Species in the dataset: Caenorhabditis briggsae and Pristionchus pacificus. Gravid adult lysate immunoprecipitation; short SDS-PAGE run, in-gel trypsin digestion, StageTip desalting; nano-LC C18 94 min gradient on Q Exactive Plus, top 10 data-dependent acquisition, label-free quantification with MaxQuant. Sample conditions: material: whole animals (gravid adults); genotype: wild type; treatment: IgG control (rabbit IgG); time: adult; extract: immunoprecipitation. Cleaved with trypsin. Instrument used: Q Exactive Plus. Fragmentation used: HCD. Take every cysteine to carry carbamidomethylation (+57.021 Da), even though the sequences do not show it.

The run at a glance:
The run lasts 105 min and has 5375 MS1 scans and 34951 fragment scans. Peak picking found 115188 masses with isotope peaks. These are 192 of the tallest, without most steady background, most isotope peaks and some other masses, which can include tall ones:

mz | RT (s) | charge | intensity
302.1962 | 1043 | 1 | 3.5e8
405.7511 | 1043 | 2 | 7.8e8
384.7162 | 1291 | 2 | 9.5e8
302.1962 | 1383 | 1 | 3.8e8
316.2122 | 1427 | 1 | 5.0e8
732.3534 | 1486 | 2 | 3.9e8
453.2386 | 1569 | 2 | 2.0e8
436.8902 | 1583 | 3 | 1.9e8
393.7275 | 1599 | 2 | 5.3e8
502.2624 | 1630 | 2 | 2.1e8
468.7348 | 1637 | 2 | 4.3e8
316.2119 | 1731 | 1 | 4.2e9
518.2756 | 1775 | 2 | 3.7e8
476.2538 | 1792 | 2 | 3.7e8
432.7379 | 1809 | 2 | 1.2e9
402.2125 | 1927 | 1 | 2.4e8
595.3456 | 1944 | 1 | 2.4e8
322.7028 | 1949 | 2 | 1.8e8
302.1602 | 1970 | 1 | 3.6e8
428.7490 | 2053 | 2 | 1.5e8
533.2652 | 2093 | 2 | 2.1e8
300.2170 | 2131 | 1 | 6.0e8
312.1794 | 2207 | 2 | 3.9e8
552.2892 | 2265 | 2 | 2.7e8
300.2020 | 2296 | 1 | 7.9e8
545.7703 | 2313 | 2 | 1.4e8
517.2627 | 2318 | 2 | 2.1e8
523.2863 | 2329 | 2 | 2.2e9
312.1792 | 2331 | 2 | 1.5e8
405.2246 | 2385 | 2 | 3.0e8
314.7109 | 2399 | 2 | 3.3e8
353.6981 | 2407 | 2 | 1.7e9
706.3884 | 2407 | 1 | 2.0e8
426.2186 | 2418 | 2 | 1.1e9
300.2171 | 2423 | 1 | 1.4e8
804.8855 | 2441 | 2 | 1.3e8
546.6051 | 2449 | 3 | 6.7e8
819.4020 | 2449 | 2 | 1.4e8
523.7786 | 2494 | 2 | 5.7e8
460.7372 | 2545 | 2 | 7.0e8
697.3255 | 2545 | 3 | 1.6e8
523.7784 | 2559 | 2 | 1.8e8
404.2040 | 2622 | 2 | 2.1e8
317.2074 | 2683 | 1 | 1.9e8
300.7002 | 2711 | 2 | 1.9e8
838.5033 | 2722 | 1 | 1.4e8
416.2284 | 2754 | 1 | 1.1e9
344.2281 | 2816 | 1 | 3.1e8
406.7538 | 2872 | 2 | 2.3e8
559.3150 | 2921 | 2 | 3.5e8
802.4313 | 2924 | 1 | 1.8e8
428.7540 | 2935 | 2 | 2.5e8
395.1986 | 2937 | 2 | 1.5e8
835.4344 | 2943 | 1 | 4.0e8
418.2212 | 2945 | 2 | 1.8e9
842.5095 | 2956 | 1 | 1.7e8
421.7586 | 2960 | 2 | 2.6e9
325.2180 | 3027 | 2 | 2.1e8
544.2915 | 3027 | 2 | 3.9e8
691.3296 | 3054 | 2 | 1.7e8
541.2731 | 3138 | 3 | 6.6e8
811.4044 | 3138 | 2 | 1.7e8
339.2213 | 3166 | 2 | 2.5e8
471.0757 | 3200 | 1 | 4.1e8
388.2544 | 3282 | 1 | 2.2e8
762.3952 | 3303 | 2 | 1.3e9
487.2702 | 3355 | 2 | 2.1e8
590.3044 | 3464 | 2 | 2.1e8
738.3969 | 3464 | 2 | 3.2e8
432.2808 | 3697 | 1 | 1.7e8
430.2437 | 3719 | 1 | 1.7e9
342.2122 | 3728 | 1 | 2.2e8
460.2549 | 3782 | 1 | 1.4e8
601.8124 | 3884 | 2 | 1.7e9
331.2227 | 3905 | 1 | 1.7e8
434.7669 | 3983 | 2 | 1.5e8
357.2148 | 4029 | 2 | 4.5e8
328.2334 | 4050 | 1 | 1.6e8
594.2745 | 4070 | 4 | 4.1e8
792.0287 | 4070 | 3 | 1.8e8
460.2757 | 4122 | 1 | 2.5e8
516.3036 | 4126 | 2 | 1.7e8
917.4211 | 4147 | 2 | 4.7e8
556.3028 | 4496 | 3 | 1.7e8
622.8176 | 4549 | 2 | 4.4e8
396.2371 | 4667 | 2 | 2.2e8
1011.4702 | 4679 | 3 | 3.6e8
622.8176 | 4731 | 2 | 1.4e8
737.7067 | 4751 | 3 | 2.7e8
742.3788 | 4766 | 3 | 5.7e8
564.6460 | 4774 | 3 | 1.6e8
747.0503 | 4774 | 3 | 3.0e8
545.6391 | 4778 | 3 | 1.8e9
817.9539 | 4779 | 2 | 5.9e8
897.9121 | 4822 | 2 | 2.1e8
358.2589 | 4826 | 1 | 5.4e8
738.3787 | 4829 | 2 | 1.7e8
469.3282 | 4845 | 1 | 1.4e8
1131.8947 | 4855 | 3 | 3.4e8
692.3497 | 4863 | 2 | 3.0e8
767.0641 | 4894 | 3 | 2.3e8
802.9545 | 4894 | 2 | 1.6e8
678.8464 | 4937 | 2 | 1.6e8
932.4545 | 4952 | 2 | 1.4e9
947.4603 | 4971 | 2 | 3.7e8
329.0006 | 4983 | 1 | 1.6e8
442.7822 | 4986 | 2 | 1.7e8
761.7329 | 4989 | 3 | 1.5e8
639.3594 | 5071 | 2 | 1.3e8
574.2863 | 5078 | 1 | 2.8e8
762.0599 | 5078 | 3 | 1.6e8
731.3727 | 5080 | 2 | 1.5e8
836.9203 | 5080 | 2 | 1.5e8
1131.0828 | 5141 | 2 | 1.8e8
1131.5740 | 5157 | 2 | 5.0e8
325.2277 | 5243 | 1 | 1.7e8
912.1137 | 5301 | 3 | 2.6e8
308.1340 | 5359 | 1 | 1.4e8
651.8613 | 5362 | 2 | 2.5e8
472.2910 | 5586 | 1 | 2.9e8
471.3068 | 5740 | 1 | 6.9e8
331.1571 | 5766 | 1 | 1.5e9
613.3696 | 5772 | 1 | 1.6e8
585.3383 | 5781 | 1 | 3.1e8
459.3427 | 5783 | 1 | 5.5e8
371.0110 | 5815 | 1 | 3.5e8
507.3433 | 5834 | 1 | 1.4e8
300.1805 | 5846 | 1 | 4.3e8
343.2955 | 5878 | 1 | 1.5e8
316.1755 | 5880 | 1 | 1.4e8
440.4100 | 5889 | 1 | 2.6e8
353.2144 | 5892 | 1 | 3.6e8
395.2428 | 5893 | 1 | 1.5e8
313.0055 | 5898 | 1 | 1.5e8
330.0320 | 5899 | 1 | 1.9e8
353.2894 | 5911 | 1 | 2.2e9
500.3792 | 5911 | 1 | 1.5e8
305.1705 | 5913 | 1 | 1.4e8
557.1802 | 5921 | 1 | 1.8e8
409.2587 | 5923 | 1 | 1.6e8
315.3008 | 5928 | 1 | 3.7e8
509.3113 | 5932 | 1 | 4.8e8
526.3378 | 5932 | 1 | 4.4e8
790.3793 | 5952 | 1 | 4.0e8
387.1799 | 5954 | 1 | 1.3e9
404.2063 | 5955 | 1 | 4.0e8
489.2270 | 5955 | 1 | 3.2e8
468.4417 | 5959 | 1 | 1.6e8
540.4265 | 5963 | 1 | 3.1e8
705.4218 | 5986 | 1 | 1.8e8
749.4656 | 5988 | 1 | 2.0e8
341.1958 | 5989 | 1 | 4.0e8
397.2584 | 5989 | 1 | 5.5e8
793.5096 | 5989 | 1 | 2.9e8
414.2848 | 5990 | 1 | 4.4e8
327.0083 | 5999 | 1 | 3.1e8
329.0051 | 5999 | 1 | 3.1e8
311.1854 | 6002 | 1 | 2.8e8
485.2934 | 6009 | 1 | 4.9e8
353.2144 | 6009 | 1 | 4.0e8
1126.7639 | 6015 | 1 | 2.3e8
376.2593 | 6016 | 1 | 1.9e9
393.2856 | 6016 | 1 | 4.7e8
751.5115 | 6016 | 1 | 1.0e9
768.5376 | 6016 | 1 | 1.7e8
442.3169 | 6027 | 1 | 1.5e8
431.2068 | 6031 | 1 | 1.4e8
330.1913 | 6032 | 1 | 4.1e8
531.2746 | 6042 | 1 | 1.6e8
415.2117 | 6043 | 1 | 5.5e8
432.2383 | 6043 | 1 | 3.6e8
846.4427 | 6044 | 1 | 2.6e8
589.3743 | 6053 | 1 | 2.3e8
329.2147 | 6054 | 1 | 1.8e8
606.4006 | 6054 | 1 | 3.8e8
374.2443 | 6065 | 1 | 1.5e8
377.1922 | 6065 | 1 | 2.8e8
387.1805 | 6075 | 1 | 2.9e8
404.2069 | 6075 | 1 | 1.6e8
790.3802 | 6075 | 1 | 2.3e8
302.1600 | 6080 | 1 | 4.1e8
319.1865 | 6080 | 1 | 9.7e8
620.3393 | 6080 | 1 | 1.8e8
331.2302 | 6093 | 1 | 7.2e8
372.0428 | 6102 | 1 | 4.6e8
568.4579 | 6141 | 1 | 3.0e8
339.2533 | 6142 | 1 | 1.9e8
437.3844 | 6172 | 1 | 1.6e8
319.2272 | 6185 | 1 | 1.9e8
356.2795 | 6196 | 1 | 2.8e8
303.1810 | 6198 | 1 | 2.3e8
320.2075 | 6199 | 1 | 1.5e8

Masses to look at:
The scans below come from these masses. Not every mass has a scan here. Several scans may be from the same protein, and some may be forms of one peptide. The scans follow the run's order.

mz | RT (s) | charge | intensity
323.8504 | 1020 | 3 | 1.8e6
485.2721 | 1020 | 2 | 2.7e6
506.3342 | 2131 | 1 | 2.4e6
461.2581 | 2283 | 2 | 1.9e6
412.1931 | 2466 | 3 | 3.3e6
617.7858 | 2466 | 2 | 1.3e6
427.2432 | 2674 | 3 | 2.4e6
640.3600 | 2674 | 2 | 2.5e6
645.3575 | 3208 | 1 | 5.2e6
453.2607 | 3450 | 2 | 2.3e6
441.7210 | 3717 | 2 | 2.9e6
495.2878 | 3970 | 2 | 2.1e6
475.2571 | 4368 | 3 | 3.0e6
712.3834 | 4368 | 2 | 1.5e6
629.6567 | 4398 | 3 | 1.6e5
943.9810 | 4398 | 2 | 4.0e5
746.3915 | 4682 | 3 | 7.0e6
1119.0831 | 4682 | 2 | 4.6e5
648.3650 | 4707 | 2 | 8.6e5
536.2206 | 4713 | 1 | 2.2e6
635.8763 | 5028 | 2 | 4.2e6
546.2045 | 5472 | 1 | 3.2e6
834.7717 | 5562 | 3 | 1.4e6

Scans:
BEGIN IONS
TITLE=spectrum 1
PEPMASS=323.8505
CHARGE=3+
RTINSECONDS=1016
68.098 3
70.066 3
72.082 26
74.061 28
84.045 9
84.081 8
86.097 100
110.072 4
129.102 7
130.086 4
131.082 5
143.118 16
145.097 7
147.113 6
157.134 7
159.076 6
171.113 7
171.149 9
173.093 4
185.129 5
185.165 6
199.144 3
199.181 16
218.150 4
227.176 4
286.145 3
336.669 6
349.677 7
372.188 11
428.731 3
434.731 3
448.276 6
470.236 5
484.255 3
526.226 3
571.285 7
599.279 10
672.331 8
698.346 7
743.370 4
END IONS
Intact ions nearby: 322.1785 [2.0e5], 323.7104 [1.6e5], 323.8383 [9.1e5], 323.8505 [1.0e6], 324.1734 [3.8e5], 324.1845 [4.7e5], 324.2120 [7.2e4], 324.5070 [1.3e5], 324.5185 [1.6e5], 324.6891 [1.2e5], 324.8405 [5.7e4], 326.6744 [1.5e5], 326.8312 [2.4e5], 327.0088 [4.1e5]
ID: LLATSHEAK
Estimated confidence: 0.99
Assigned peaks:
y1(2+)	74.061
Imm-E-18	84.045
Imm-K-17	84.081
Imm-L/I	86.097
Imm-H	110.072
y1-18	129.102
y1-17	130.086
internal-AT-28	145.097
y1	147.113
internal-LA-28	157.134
internal-AT	173.093
internal-LA	185.129
a2	199.181
y2	218.150
b2	227.176
y5(2+)	286.145
y6(2+)	336.669
y7(2+)	372.188
y8(2+)	428.731
y4	484.255
y5	571.285
y6	672.331
y7	743.370

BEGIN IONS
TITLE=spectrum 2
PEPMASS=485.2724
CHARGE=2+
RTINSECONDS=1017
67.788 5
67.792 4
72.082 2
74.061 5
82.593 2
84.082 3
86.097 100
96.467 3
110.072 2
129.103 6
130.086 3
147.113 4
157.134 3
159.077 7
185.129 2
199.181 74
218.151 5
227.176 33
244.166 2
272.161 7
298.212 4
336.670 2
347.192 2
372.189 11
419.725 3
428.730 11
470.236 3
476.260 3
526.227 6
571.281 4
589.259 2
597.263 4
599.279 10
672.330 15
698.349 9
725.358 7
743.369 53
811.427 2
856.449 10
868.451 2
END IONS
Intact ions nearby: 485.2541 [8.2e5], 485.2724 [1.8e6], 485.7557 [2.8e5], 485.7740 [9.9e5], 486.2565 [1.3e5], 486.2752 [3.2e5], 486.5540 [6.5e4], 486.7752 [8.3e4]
The same neutral mass as scan 1, in a different charge state and at about the same time. Recurring here: scan 1's y1, y2, y5, y6, y6(2+), y7, y7(2+) and y8(2+).
ID: LLATSHEAK
Estimated confidence: 0.99
Assigned peaks:
Imm-T	74.061
Imm-K-17	84.082
Imm-L/I	86.097
Imm-H	110.072
y1-18	129.103
y1-17	130.086
y1	147.113
internal-LA-28	157.134
internal-LA	185.129
a2	199.181
y2	218.151
b2	227.176
b3	298.212
y6(2+)	336.670
y3	347.192
y7(2+)	372.189
y8-18(2+)	419.725
y8(2+)	428.730
y5	571.281
y6	672.330
y7-18	725.358
y7	743.369
y8	856.449
Looks chimeric with: TGLVEGHEK/2 at m/z 485.26, with b2 159.077, b3 272.161, y4 470.236, y5 599.279, y6 698.349, y7 811.427, y8 868.451

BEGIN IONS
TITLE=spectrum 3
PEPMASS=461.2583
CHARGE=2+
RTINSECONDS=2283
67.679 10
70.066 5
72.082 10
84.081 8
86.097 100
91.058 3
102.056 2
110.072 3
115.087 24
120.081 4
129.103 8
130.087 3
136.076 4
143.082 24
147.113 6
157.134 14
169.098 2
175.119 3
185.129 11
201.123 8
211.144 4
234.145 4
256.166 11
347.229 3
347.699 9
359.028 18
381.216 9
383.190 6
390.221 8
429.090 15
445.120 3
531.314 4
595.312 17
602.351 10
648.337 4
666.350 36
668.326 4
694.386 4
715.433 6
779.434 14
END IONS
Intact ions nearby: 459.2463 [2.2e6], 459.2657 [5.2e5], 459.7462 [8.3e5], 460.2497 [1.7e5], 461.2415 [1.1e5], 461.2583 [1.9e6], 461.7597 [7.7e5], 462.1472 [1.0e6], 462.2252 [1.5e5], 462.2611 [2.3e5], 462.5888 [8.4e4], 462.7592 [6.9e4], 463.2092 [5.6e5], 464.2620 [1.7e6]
ID: AAIATM[Oxidation]LSK
Estimated confidence: 0.99
Assigned peaks:
Imm-K-17	84.081
Imm-L/I	86.097
a2	115.087
y1-18	129.103
y1-17	130.087
b2	143.082
y1	147.113
internal-AI-28	157.134
internal-AI	185.129
internal-LS	201.123
y2	234.145
b3	256.166
y3	347.229
y7-18(2+)	381.216
y7(2+)	390.221
y5-64	531.314
y5	595.312
y6-64	602.351
y6-18	648.337
y6	666.350
y7-64	715.433
y7	779.434

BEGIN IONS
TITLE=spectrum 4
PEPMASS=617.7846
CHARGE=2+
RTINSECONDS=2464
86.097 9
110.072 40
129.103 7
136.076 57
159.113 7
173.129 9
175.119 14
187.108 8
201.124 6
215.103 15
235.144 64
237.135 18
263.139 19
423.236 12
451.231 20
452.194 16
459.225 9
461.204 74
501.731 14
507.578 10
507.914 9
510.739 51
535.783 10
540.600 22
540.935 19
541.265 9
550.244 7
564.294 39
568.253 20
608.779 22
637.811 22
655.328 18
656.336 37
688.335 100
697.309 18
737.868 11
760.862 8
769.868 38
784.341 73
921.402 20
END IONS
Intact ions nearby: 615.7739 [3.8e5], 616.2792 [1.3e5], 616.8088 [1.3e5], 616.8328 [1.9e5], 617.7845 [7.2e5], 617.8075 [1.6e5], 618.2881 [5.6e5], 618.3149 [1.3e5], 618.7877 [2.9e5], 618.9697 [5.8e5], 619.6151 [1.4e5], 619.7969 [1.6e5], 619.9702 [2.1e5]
ID: VDVHSFCQSR
Estimated confidence: 0.99
Assigned peaks:
Imm-H	110.072
y1	175.119
a2	187.108
b2	215.103
internal-VH	237.135
a4	423.236
b4	451.231
y7-18(2+)	452.194
y7(2+)	461.204
y8-18(2+)	501.731
y8(2+)	510.739
y4	550.244
y9(2+)	568.253
precursor-18(2+)	608.779
y5	697.309
y6	784.341
y7	921.402

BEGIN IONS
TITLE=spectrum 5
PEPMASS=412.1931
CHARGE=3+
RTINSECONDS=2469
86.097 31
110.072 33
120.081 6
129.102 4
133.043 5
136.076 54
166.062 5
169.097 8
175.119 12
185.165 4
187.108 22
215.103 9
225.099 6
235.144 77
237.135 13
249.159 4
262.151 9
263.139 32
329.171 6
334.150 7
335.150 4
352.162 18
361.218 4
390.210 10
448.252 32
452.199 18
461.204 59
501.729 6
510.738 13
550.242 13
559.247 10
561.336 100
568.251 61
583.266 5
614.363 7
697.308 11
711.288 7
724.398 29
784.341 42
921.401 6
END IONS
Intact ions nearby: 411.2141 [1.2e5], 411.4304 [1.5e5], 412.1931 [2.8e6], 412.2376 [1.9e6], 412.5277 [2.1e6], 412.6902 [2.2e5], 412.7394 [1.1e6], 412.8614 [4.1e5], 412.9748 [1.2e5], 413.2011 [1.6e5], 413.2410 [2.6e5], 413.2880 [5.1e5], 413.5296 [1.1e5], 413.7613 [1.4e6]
The same neutral mass as scan 4, in a different charge state and at about the same time. Shared peaks include that scan's y1, y4, y5, y6, y7, y7(2+), y8(2+) and y9(2+).
ID: VDVHSFCQSR
Estimated confidence: 0.99
Assigned peaks:
Imm-H	110.072
Imm-F	120.081
Imm-C(cam)	133.043
y1	175.119
a2	187.108
b2	215.103
internal-HS	225.099
internal-VH	237.135
y2	262.151
internal-DVH	352.162
y3	390.210
y7-18(2+)	452.199
y7(2+)	461.204
y8-18(2+)	501.729
y8(2+)	510.738
y4	550.242
y9-18(2+)	559.247
y9(2+)	568.251
y5	697.308
y6	784.341
y7	921.401
Looks chimeric with: VYLSSVR/2 at m/z 412.24, with b2 263.139, y3 361.218, y4 448.252, y5 561.336, y6 724.398

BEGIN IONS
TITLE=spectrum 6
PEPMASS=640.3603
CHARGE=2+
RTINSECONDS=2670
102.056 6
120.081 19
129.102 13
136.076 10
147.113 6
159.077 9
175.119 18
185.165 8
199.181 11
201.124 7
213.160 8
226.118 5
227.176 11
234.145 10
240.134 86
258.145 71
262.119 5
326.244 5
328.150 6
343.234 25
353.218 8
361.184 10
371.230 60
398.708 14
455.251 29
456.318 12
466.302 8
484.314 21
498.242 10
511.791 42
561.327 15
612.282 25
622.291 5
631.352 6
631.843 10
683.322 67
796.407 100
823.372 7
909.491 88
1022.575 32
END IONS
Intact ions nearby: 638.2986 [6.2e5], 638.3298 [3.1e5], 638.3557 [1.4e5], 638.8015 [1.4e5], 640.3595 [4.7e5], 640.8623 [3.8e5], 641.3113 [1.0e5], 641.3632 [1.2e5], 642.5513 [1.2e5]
ID: GTVIIIANHGER
Estimated confidence: 0.99
Assigned peaks:
Imm-E	102.056
b2	159.077
y1	175.119
internal-VI-28	185.165
internal-II-28	199.181
internal-TV	201.124
internal-VI	213.160
internal-II	227.176
b3-18	240.134
b3	258.145
internal-VII	326.244
a4	343.234
b4-18	353.218
y3	361.184
b4	371.230
y7(2+)	398.708
y8(2+)	455.251
a5	456.318
b5-18	466.302
b5	484.314
y4	498.242
y9(2+)	511.791
y10(2+)	561.327
y5	612.282
precursor-18(2+)	631.352
precursor-17(2+)	631.843
y6	683.322
y7	796.407
y8	909.491
y9	1022.575

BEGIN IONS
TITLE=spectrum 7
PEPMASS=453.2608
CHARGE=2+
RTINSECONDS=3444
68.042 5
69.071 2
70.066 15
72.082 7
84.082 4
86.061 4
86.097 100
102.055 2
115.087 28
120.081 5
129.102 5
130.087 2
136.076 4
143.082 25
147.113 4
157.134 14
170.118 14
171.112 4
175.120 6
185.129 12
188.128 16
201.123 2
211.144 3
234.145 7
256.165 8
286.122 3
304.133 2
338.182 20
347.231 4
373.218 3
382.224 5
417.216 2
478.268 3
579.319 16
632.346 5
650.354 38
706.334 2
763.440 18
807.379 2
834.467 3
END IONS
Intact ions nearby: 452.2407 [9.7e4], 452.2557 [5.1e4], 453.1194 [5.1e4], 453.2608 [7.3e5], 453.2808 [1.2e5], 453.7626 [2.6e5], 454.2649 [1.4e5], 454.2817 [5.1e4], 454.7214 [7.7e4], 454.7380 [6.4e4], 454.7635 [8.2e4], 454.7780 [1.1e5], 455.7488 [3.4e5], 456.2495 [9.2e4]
Compared with scan 3, this peptide measures about 16.00 Da lighter. The peaks in common include that scan's b2, b3, y1, y2 and y3. Shifted by that mass, divided by the ion's charge: that scan's y5 to 579.319, y6 to 650.354, y7 to 763.440, y7(2+) to 382.224.
ID: AAIATMLSK
Estimated confidence: 0.99
Assigned peaks:
Imm-K-17	84.082
Imm-L/I	86.097
a2	115.087
y1-18	129.102
y1-17	130.087
b2	143.082
y1	147.113
internal-AI-28	157.134
internal-AI	185.129
internal-LS	201.123
y2	234.145
b3	256.165
internal-ATM-18	286.122
internal-ATM	304.133
y3	347.231
y7-18(2+)	373.218
y7(2+)	382.224
internal-IATM	417.216
y4	478.268
y5	579.319
y6-18	632.346
y6	650.354
y7	763.440
y8	834.467

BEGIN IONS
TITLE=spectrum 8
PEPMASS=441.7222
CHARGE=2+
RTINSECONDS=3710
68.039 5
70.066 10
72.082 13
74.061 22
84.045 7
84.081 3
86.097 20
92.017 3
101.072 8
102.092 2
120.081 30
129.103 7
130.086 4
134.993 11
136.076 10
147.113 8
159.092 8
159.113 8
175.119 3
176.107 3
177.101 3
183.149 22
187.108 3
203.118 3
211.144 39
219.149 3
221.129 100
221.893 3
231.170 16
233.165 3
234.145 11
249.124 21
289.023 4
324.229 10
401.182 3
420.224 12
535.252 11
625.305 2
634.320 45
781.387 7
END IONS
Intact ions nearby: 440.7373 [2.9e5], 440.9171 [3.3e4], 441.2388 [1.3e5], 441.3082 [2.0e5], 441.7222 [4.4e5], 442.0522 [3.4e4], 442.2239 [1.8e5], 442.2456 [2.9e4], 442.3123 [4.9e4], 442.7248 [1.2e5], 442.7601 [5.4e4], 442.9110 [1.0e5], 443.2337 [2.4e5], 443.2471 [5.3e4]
ID: TFVDWSK
Estimated confidence: 0.99
Assigned peaks:
Imm-V	72.082
a1	74.061
Imm-K-17	84.081
Imm-F	120.081
y1-18	129.103
y1-17	130.086
y1	147.113
Imm-W	159.092
a2	221.129
y2	234.145
b2	249.124
internal-VDW	401.182
y3	420.224
y4	535.252
y5	634.320
y6	781.387

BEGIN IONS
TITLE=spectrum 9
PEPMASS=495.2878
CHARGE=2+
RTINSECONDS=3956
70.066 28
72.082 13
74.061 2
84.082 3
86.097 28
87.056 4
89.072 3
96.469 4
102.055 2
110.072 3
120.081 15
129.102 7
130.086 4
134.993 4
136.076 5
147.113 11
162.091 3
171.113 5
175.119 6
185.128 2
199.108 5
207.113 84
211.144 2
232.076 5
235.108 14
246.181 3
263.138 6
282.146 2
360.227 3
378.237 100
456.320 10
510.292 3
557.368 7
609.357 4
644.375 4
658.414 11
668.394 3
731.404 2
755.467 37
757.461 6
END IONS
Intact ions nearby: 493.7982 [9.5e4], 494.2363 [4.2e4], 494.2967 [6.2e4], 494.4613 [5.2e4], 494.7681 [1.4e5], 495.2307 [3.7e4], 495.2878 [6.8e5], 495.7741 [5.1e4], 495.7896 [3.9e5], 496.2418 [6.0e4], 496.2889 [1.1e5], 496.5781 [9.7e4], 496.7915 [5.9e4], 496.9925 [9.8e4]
ID: SFPTTPLVK
Estimated confidence: 0.99
Assigned peaks:
Imm-P	70.066
Imm-V	72.082
Imm-T	74.061
Imm-K-17	84.082
Imm-L/I	86.097
Imm-F	120.081
y1-18	129.102
y1-17	130.086
y1	147.113
internal-PT-28	171.113
internal-PT	199.108
a2	207.113
internal-PL	211.144
b2	235.108
y2	246.181
y7(2+)	378.237
y4	456.320
internal-PTTPL	510.292
y5	557.368
internal-PTTPLV	609.357
y6	658.414
y7	755.467

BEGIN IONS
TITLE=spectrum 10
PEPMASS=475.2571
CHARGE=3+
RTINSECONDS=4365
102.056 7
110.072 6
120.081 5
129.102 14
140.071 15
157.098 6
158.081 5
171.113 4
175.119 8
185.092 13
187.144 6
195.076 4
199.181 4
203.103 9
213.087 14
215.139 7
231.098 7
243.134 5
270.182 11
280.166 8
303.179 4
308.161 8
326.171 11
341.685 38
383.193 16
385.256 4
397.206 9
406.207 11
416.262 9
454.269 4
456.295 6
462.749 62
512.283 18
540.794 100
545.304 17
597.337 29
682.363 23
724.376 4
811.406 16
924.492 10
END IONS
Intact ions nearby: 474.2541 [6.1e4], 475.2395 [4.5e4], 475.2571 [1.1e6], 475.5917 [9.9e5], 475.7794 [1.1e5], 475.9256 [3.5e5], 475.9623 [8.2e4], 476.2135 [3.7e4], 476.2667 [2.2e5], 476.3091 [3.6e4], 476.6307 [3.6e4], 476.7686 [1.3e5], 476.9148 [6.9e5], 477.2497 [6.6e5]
ID: ETLGVLEHELQR
Estimated confidence: 0.99
Assigned peaks:
a1	102.056
Imm-H	110.072
internal-GV-28	129.102
internal-GV	157.098
internal-LG	171.113
y1	175.119
internal-TL-28	187.144
a2	203.103
b2-18	213.087
internal-TL	215.139
b2	231.098
internal-LE	243.134
internal-LGV	270.182
y2	303.179
b3-18	326.171
y5(2+)	341.685
b4-18	383.193
y6-18(2+)	397.206
y6(2+)	406.207
y3	416.262
y7(2+)	462.749
y8(2+)	512.283
y9(2+)	540.794
y4	545.304
y10(2+)	597.337
y5	682.363
y6	811.406
y7	924.492

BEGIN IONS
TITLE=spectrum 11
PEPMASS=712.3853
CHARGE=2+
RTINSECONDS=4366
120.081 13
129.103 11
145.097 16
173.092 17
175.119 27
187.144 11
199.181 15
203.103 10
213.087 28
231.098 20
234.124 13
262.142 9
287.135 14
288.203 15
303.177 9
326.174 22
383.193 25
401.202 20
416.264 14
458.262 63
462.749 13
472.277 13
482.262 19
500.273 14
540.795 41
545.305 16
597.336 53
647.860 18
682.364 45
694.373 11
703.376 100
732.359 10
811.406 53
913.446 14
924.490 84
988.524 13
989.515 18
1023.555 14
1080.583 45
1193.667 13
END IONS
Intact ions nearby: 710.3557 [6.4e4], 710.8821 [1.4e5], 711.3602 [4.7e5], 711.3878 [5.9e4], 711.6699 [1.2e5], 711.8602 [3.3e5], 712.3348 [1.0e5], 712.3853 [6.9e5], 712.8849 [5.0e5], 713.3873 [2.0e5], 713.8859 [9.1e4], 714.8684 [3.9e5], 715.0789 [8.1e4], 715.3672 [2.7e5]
The same neutral mass as scan 10, at another charge and at about the same time. The peaks in common include scan 10's y3, y4, y5, y6, y7, y7(2+), y9(2+) and y10(2+).
ID: ETLGVLEHELQR
Estimated confidence: 0.99
Assigned peaks:
y1	175.119
a2	203.103
b2-18	213.087
b2	231.098
y2	303.177
b3-18	326.174
b4-18	383.193
b4	401.202
y3	416.264
y7(2+)	462.749
a5	472.277
b5-18	482.262
b5	500.273
y9(2+)	540.795
y4	545.305
y10(2+)	597.336
y11(2+)	647.860
y5	682.364
precursor-18(2+)	703.376
y6	811.406
y7	924.490
y8	1023.555
y9	1080.583
y10	1193.667

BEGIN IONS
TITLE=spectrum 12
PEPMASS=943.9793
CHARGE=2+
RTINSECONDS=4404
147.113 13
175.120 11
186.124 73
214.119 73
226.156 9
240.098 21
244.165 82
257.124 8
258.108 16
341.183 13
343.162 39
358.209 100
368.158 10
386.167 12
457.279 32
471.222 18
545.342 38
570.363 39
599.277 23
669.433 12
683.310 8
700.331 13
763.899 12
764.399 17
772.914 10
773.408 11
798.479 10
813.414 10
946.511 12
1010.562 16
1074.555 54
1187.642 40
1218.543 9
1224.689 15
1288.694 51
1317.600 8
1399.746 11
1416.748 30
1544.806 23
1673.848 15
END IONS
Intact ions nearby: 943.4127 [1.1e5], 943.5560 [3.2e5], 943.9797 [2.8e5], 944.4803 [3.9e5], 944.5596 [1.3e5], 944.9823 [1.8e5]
ID: NVEQQTLEM[Oxidation]EVIVNPK
Estimated confidence: 0.99
Assigned peaks:
y1	147.113
a2	186.124
b2	214.119
y2-18	226.156
internal-EQ-18	240.098
y2	244.165
internal-QQ	257.124
internal-EQ	258.108
y3-17	341.183
b3	343.162
y3	358.209
internal-EQQ-18	368.158
internal-EQQ	386.167
y4	457.279
b4	471.222
y5	570.363
b5	599.277
y6	669.433
b6-17	683.310
b6	700.331
y13-18(2+)	763.899
y13-17(2+)	764.399
y13(2+)	772.914
y7	798.479
b7	813.414
y9-64	1010.562
y9	1074.555
y10	1187.642
b10	1218.543
y11-64	1224.689
y11	1288.694
b11	1317.600
y12	1416.748
y13	1544.806
y14	1673.848

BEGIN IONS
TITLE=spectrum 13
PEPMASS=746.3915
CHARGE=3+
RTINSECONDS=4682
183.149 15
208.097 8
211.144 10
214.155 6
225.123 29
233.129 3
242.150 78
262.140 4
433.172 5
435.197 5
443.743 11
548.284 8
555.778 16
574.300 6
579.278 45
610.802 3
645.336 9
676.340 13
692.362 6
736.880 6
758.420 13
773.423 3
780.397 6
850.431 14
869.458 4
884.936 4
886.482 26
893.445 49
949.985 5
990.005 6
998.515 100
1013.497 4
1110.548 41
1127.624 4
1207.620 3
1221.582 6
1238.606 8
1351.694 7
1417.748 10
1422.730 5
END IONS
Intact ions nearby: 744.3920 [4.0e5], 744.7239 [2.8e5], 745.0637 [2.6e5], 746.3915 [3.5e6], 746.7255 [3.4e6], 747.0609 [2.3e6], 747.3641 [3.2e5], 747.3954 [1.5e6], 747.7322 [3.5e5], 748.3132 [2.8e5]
ID: IQPLPEHAIQPYGTLPGYDK
Estimated confidence: 0.99
Assigned peaks:
internal-PL-28	183.149
internal-PL	211.144
a2	214.155
b2-17	225.123
b2	242.150
y2	262.140
internal-PGYD	433.172
internal-PEHA	435.197
b8(2+)	443.743
internal-PEHAI	548.284
y10(2+)	555.778
internal-PLPEH	574.300
y5	579.278
y11-18(2+)	610.802
internal-PLPEHA	645.336
internal-PEHAIQ	676.340
y6	692.362
y14(2+)	780.397
y8	850.431
b8-17	869.458
y16-17(2+)	884.936
b8	886.482
y16(2+)	893.445
y17(2+)	949.985
y18-17(2+)	990.005
y18(2+)	998.515
y9	1013.497
y10	1110.548
b10	1127.624
y11-17	1221.582
y11	1238.606
y12	1351.694
y13	1422.730

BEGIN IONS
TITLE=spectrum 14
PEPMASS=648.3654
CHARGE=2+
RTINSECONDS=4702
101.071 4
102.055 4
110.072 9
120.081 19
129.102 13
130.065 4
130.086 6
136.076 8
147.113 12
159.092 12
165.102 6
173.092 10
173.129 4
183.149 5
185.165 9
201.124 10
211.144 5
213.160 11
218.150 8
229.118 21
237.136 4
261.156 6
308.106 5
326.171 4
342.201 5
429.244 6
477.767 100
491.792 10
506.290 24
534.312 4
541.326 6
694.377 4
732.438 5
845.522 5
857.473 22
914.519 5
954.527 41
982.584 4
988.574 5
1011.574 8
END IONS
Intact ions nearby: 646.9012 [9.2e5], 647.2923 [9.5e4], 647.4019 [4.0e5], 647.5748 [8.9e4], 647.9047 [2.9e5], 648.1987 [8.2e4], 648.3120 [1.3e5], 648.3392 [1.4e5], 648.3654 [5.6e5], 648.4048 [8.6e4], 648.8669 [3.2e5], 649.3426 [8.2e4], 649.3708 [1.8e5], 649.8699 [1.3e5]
ID: IDIPPGSILENK
Estimated confidence: 0.90
Assigned peaks:
Imm-E	102.055
y1-18	129.102
y1-17	130.086
y1	147.113
internal-IP-28	183.149
a2	201.124
internal-IP	211.144
b2	229.118
y2	261.156
internal-DIP	326.171
b3	342.201
y8(2+)	429.244
y9(2+)	477.767
y10(2+)	534.312
y8	857.473
y9	954.527

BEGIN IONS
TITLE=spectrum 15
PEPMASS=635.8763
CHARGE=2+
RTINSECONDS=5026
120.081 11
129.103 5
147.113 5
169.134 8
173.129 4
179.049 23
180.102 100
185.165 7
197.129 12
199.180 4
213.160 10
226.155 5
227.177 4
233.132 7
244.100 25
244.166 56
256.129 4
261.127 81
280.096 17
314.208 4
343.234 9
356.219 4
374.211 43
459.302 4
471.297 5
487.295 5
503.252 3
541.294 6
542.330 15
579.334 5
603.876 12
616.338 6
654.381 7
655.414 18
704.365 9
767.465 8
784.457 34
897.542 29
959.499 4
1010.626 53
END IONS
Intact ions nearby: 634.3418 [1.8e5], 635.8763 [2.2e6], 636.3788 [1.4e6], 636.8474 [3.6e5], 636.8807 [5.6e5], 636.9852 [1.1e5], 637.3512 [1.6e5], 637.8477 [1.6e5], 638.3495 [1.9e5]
ID: LM[Oxidation]LLEIAQVPK
Estimated confidence: 0.99
Assigned peaks:
y1-18	129.103
y1	147.113
b2-64	197.129
internal-LL-28	199.180
y2-18	226.155
internal-LL	227.177
a2	233.132
y2	244.166
b2	261.127
y3	343.234
internal-LLE	356.219
b3	374.211
a4	459.302
y4	471.297
b4	487.295
internal-M[Oxidation]LLE	503.252
y5	542.330
y10(2+)	579.334
precursor-64(2+)	603.876
b5	616.338
y6	655.414
y7	784.457
y8	897.542
y9	1010.626

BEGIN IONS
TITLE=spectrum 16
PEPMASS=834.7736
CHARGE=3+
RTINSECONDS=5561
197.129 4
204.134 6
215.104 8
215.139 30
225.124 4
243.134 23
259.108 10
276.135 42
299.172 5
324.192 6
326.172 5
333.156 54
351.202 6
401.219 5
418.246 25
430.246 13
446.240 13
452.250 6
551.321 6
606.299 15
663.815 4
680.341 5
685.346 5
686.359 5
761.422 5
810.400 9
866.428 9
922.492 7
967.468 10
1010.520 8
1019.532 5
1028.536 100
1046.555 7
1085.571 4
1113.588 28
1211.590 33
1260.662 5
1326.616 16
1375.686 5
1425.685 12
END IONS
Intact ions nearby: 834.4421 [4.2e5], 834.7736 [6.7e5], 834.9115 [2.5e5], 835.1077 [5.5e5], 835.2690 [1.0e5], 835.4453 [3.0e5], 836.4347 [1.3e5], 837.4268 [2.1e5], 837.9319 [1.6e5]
ID: FQGIPDLLELDHLTVSGDVTFGK via the M+1 peak
Estimated confidence: 0.99
Assigned peaks:
internal-LT-18	197.129
y2	204.134
internal-DV	215.104
internal-LT	215.139
internal-LE-18	225.124
internal-LE	243.134
b2-17	259.108
b2	276.135
internal-QGI	299.172
internal-IPD	326.172
b3	333.156
y3	351.202
a4	418.246
b4	446.240
y4	452.250
y5	551.321
y8	810.400
y17(2+)	922.492
y10	1010.520
y19-18(2+)	1019.532
y19(2+)	1028.536
y21(2+)	1113.588
y12	1260.662
y13	1375.686

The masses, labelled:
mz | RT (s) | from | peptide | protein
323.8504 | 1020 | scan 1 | LLATSHEAK | UTP--glucose-1-phosphate uridylyltransferase (A0A2A6CD55)
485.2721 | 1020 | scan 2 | LLATSHEAK | UTP--glucose-1-phosphate uridylyltransferase (A0A2A6CD55)
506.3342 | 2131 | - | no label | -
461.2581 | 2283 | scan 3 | AAIATM[Oxidation]LSK | UTP--glucose-1-phosphate uridylyltransferase (A0A2A6CD55)
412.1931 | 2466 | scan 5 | VDVHSFCQSR | UTP--glucose-1-phosphate uridylyltransferase (A0A2A6CD55)
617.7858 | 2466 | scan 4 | VDVHSFCQSR | UTP--glucose-1-phosphate uridylyltransferase (A0A2A6CD55)
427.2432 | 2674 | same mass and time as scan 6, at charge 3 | GTVIIIANHGER | UTP--glucose-1-phosphate uridylyltransferase (A0A2A6CD55)
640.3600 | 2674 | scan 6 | GTVIIIANHGER | UTP--glucose-1-phosphate uridylyltransferase (A0A2A6CD55)
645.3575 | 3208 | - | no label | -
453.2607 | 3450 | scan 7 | AAIATMLSK | UTP--glucose-1-phosphate uridylyltransferase (A0A2A6CD55)
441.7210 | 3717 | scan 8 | TFVDWSK | UTP--glucose-1-phosphate uridylyltransferase (A0A2A6CD55)
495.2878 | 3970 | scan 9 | SFPTTPLVK | UTP--glucose-1-phosphate uridylyltransferase (A0A2A6CD55)
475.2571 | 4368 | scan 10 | ETLGVLEHELQR | UTP--glucose-1-phosphate uridylyltransferase (A0A2A6CD55)
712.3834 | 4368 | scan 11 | ETLGVLEHELQR | UTP--glucose-1-phosphate uridylyltransferase (A0A2A6CD55)
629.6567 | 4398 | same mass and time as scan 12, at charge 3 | NVEQQTLEM[Oxidation]EVIVNPK | UTP--glucose-1-phosphate uridylyltransferase (A0A2A6CD55)
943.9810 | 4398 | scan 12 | NVEQQTLEM[Oxidation]EVIVNPK | UTP--glucose-1-phosphate uridylyltransferase (A0A2A6CD55)
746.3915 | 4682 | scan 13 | IQPLPEHAIQPYGTLPGYDK | UTP--glucose-1-phosphate uridylyltransferase (A0A2A6CD55)
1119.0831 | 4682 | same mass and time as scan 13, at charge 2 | IQPLPEHAIQPYGTLPGYDK | UTP--glucose-1-phosphate uridylyltransferase (A0A2A6CD55)
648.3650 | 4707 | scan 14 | IDIPPGSILENK | UTP--glucose-1-phosphate uridylyltransferase (A0A2A6CD55)
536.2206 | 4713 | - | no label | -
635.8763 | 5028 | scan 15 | LM[Oxidation]LLEIAQVPK | UTP--glucose-1-phosphate uridylyltransferase (A0A2A6CD55)
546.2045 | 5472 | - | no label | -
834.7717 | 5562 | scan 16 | FQGIPDLLELDHLTVSGDVTFGK via the M+1 peak | UTP--glucose-1-phosphate uridylyltransferase (A0A2A6CD55)

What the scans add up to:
- Scans 1, 2, 3, 4, 5, 6, 7, 8, 9, 10, 11, 12, 13, 14, 15 and 16: 12 peptides of UTP--glucose-1-phosphate uridylyltransferase (WBGene00098047, A0A2A6CD55, Pristionchus pacificus). These scans cover residues 32-52, 75-110, 186-195, 282-292, 322-337, 437-445, 460-482 and 488-511 of its 522 residues.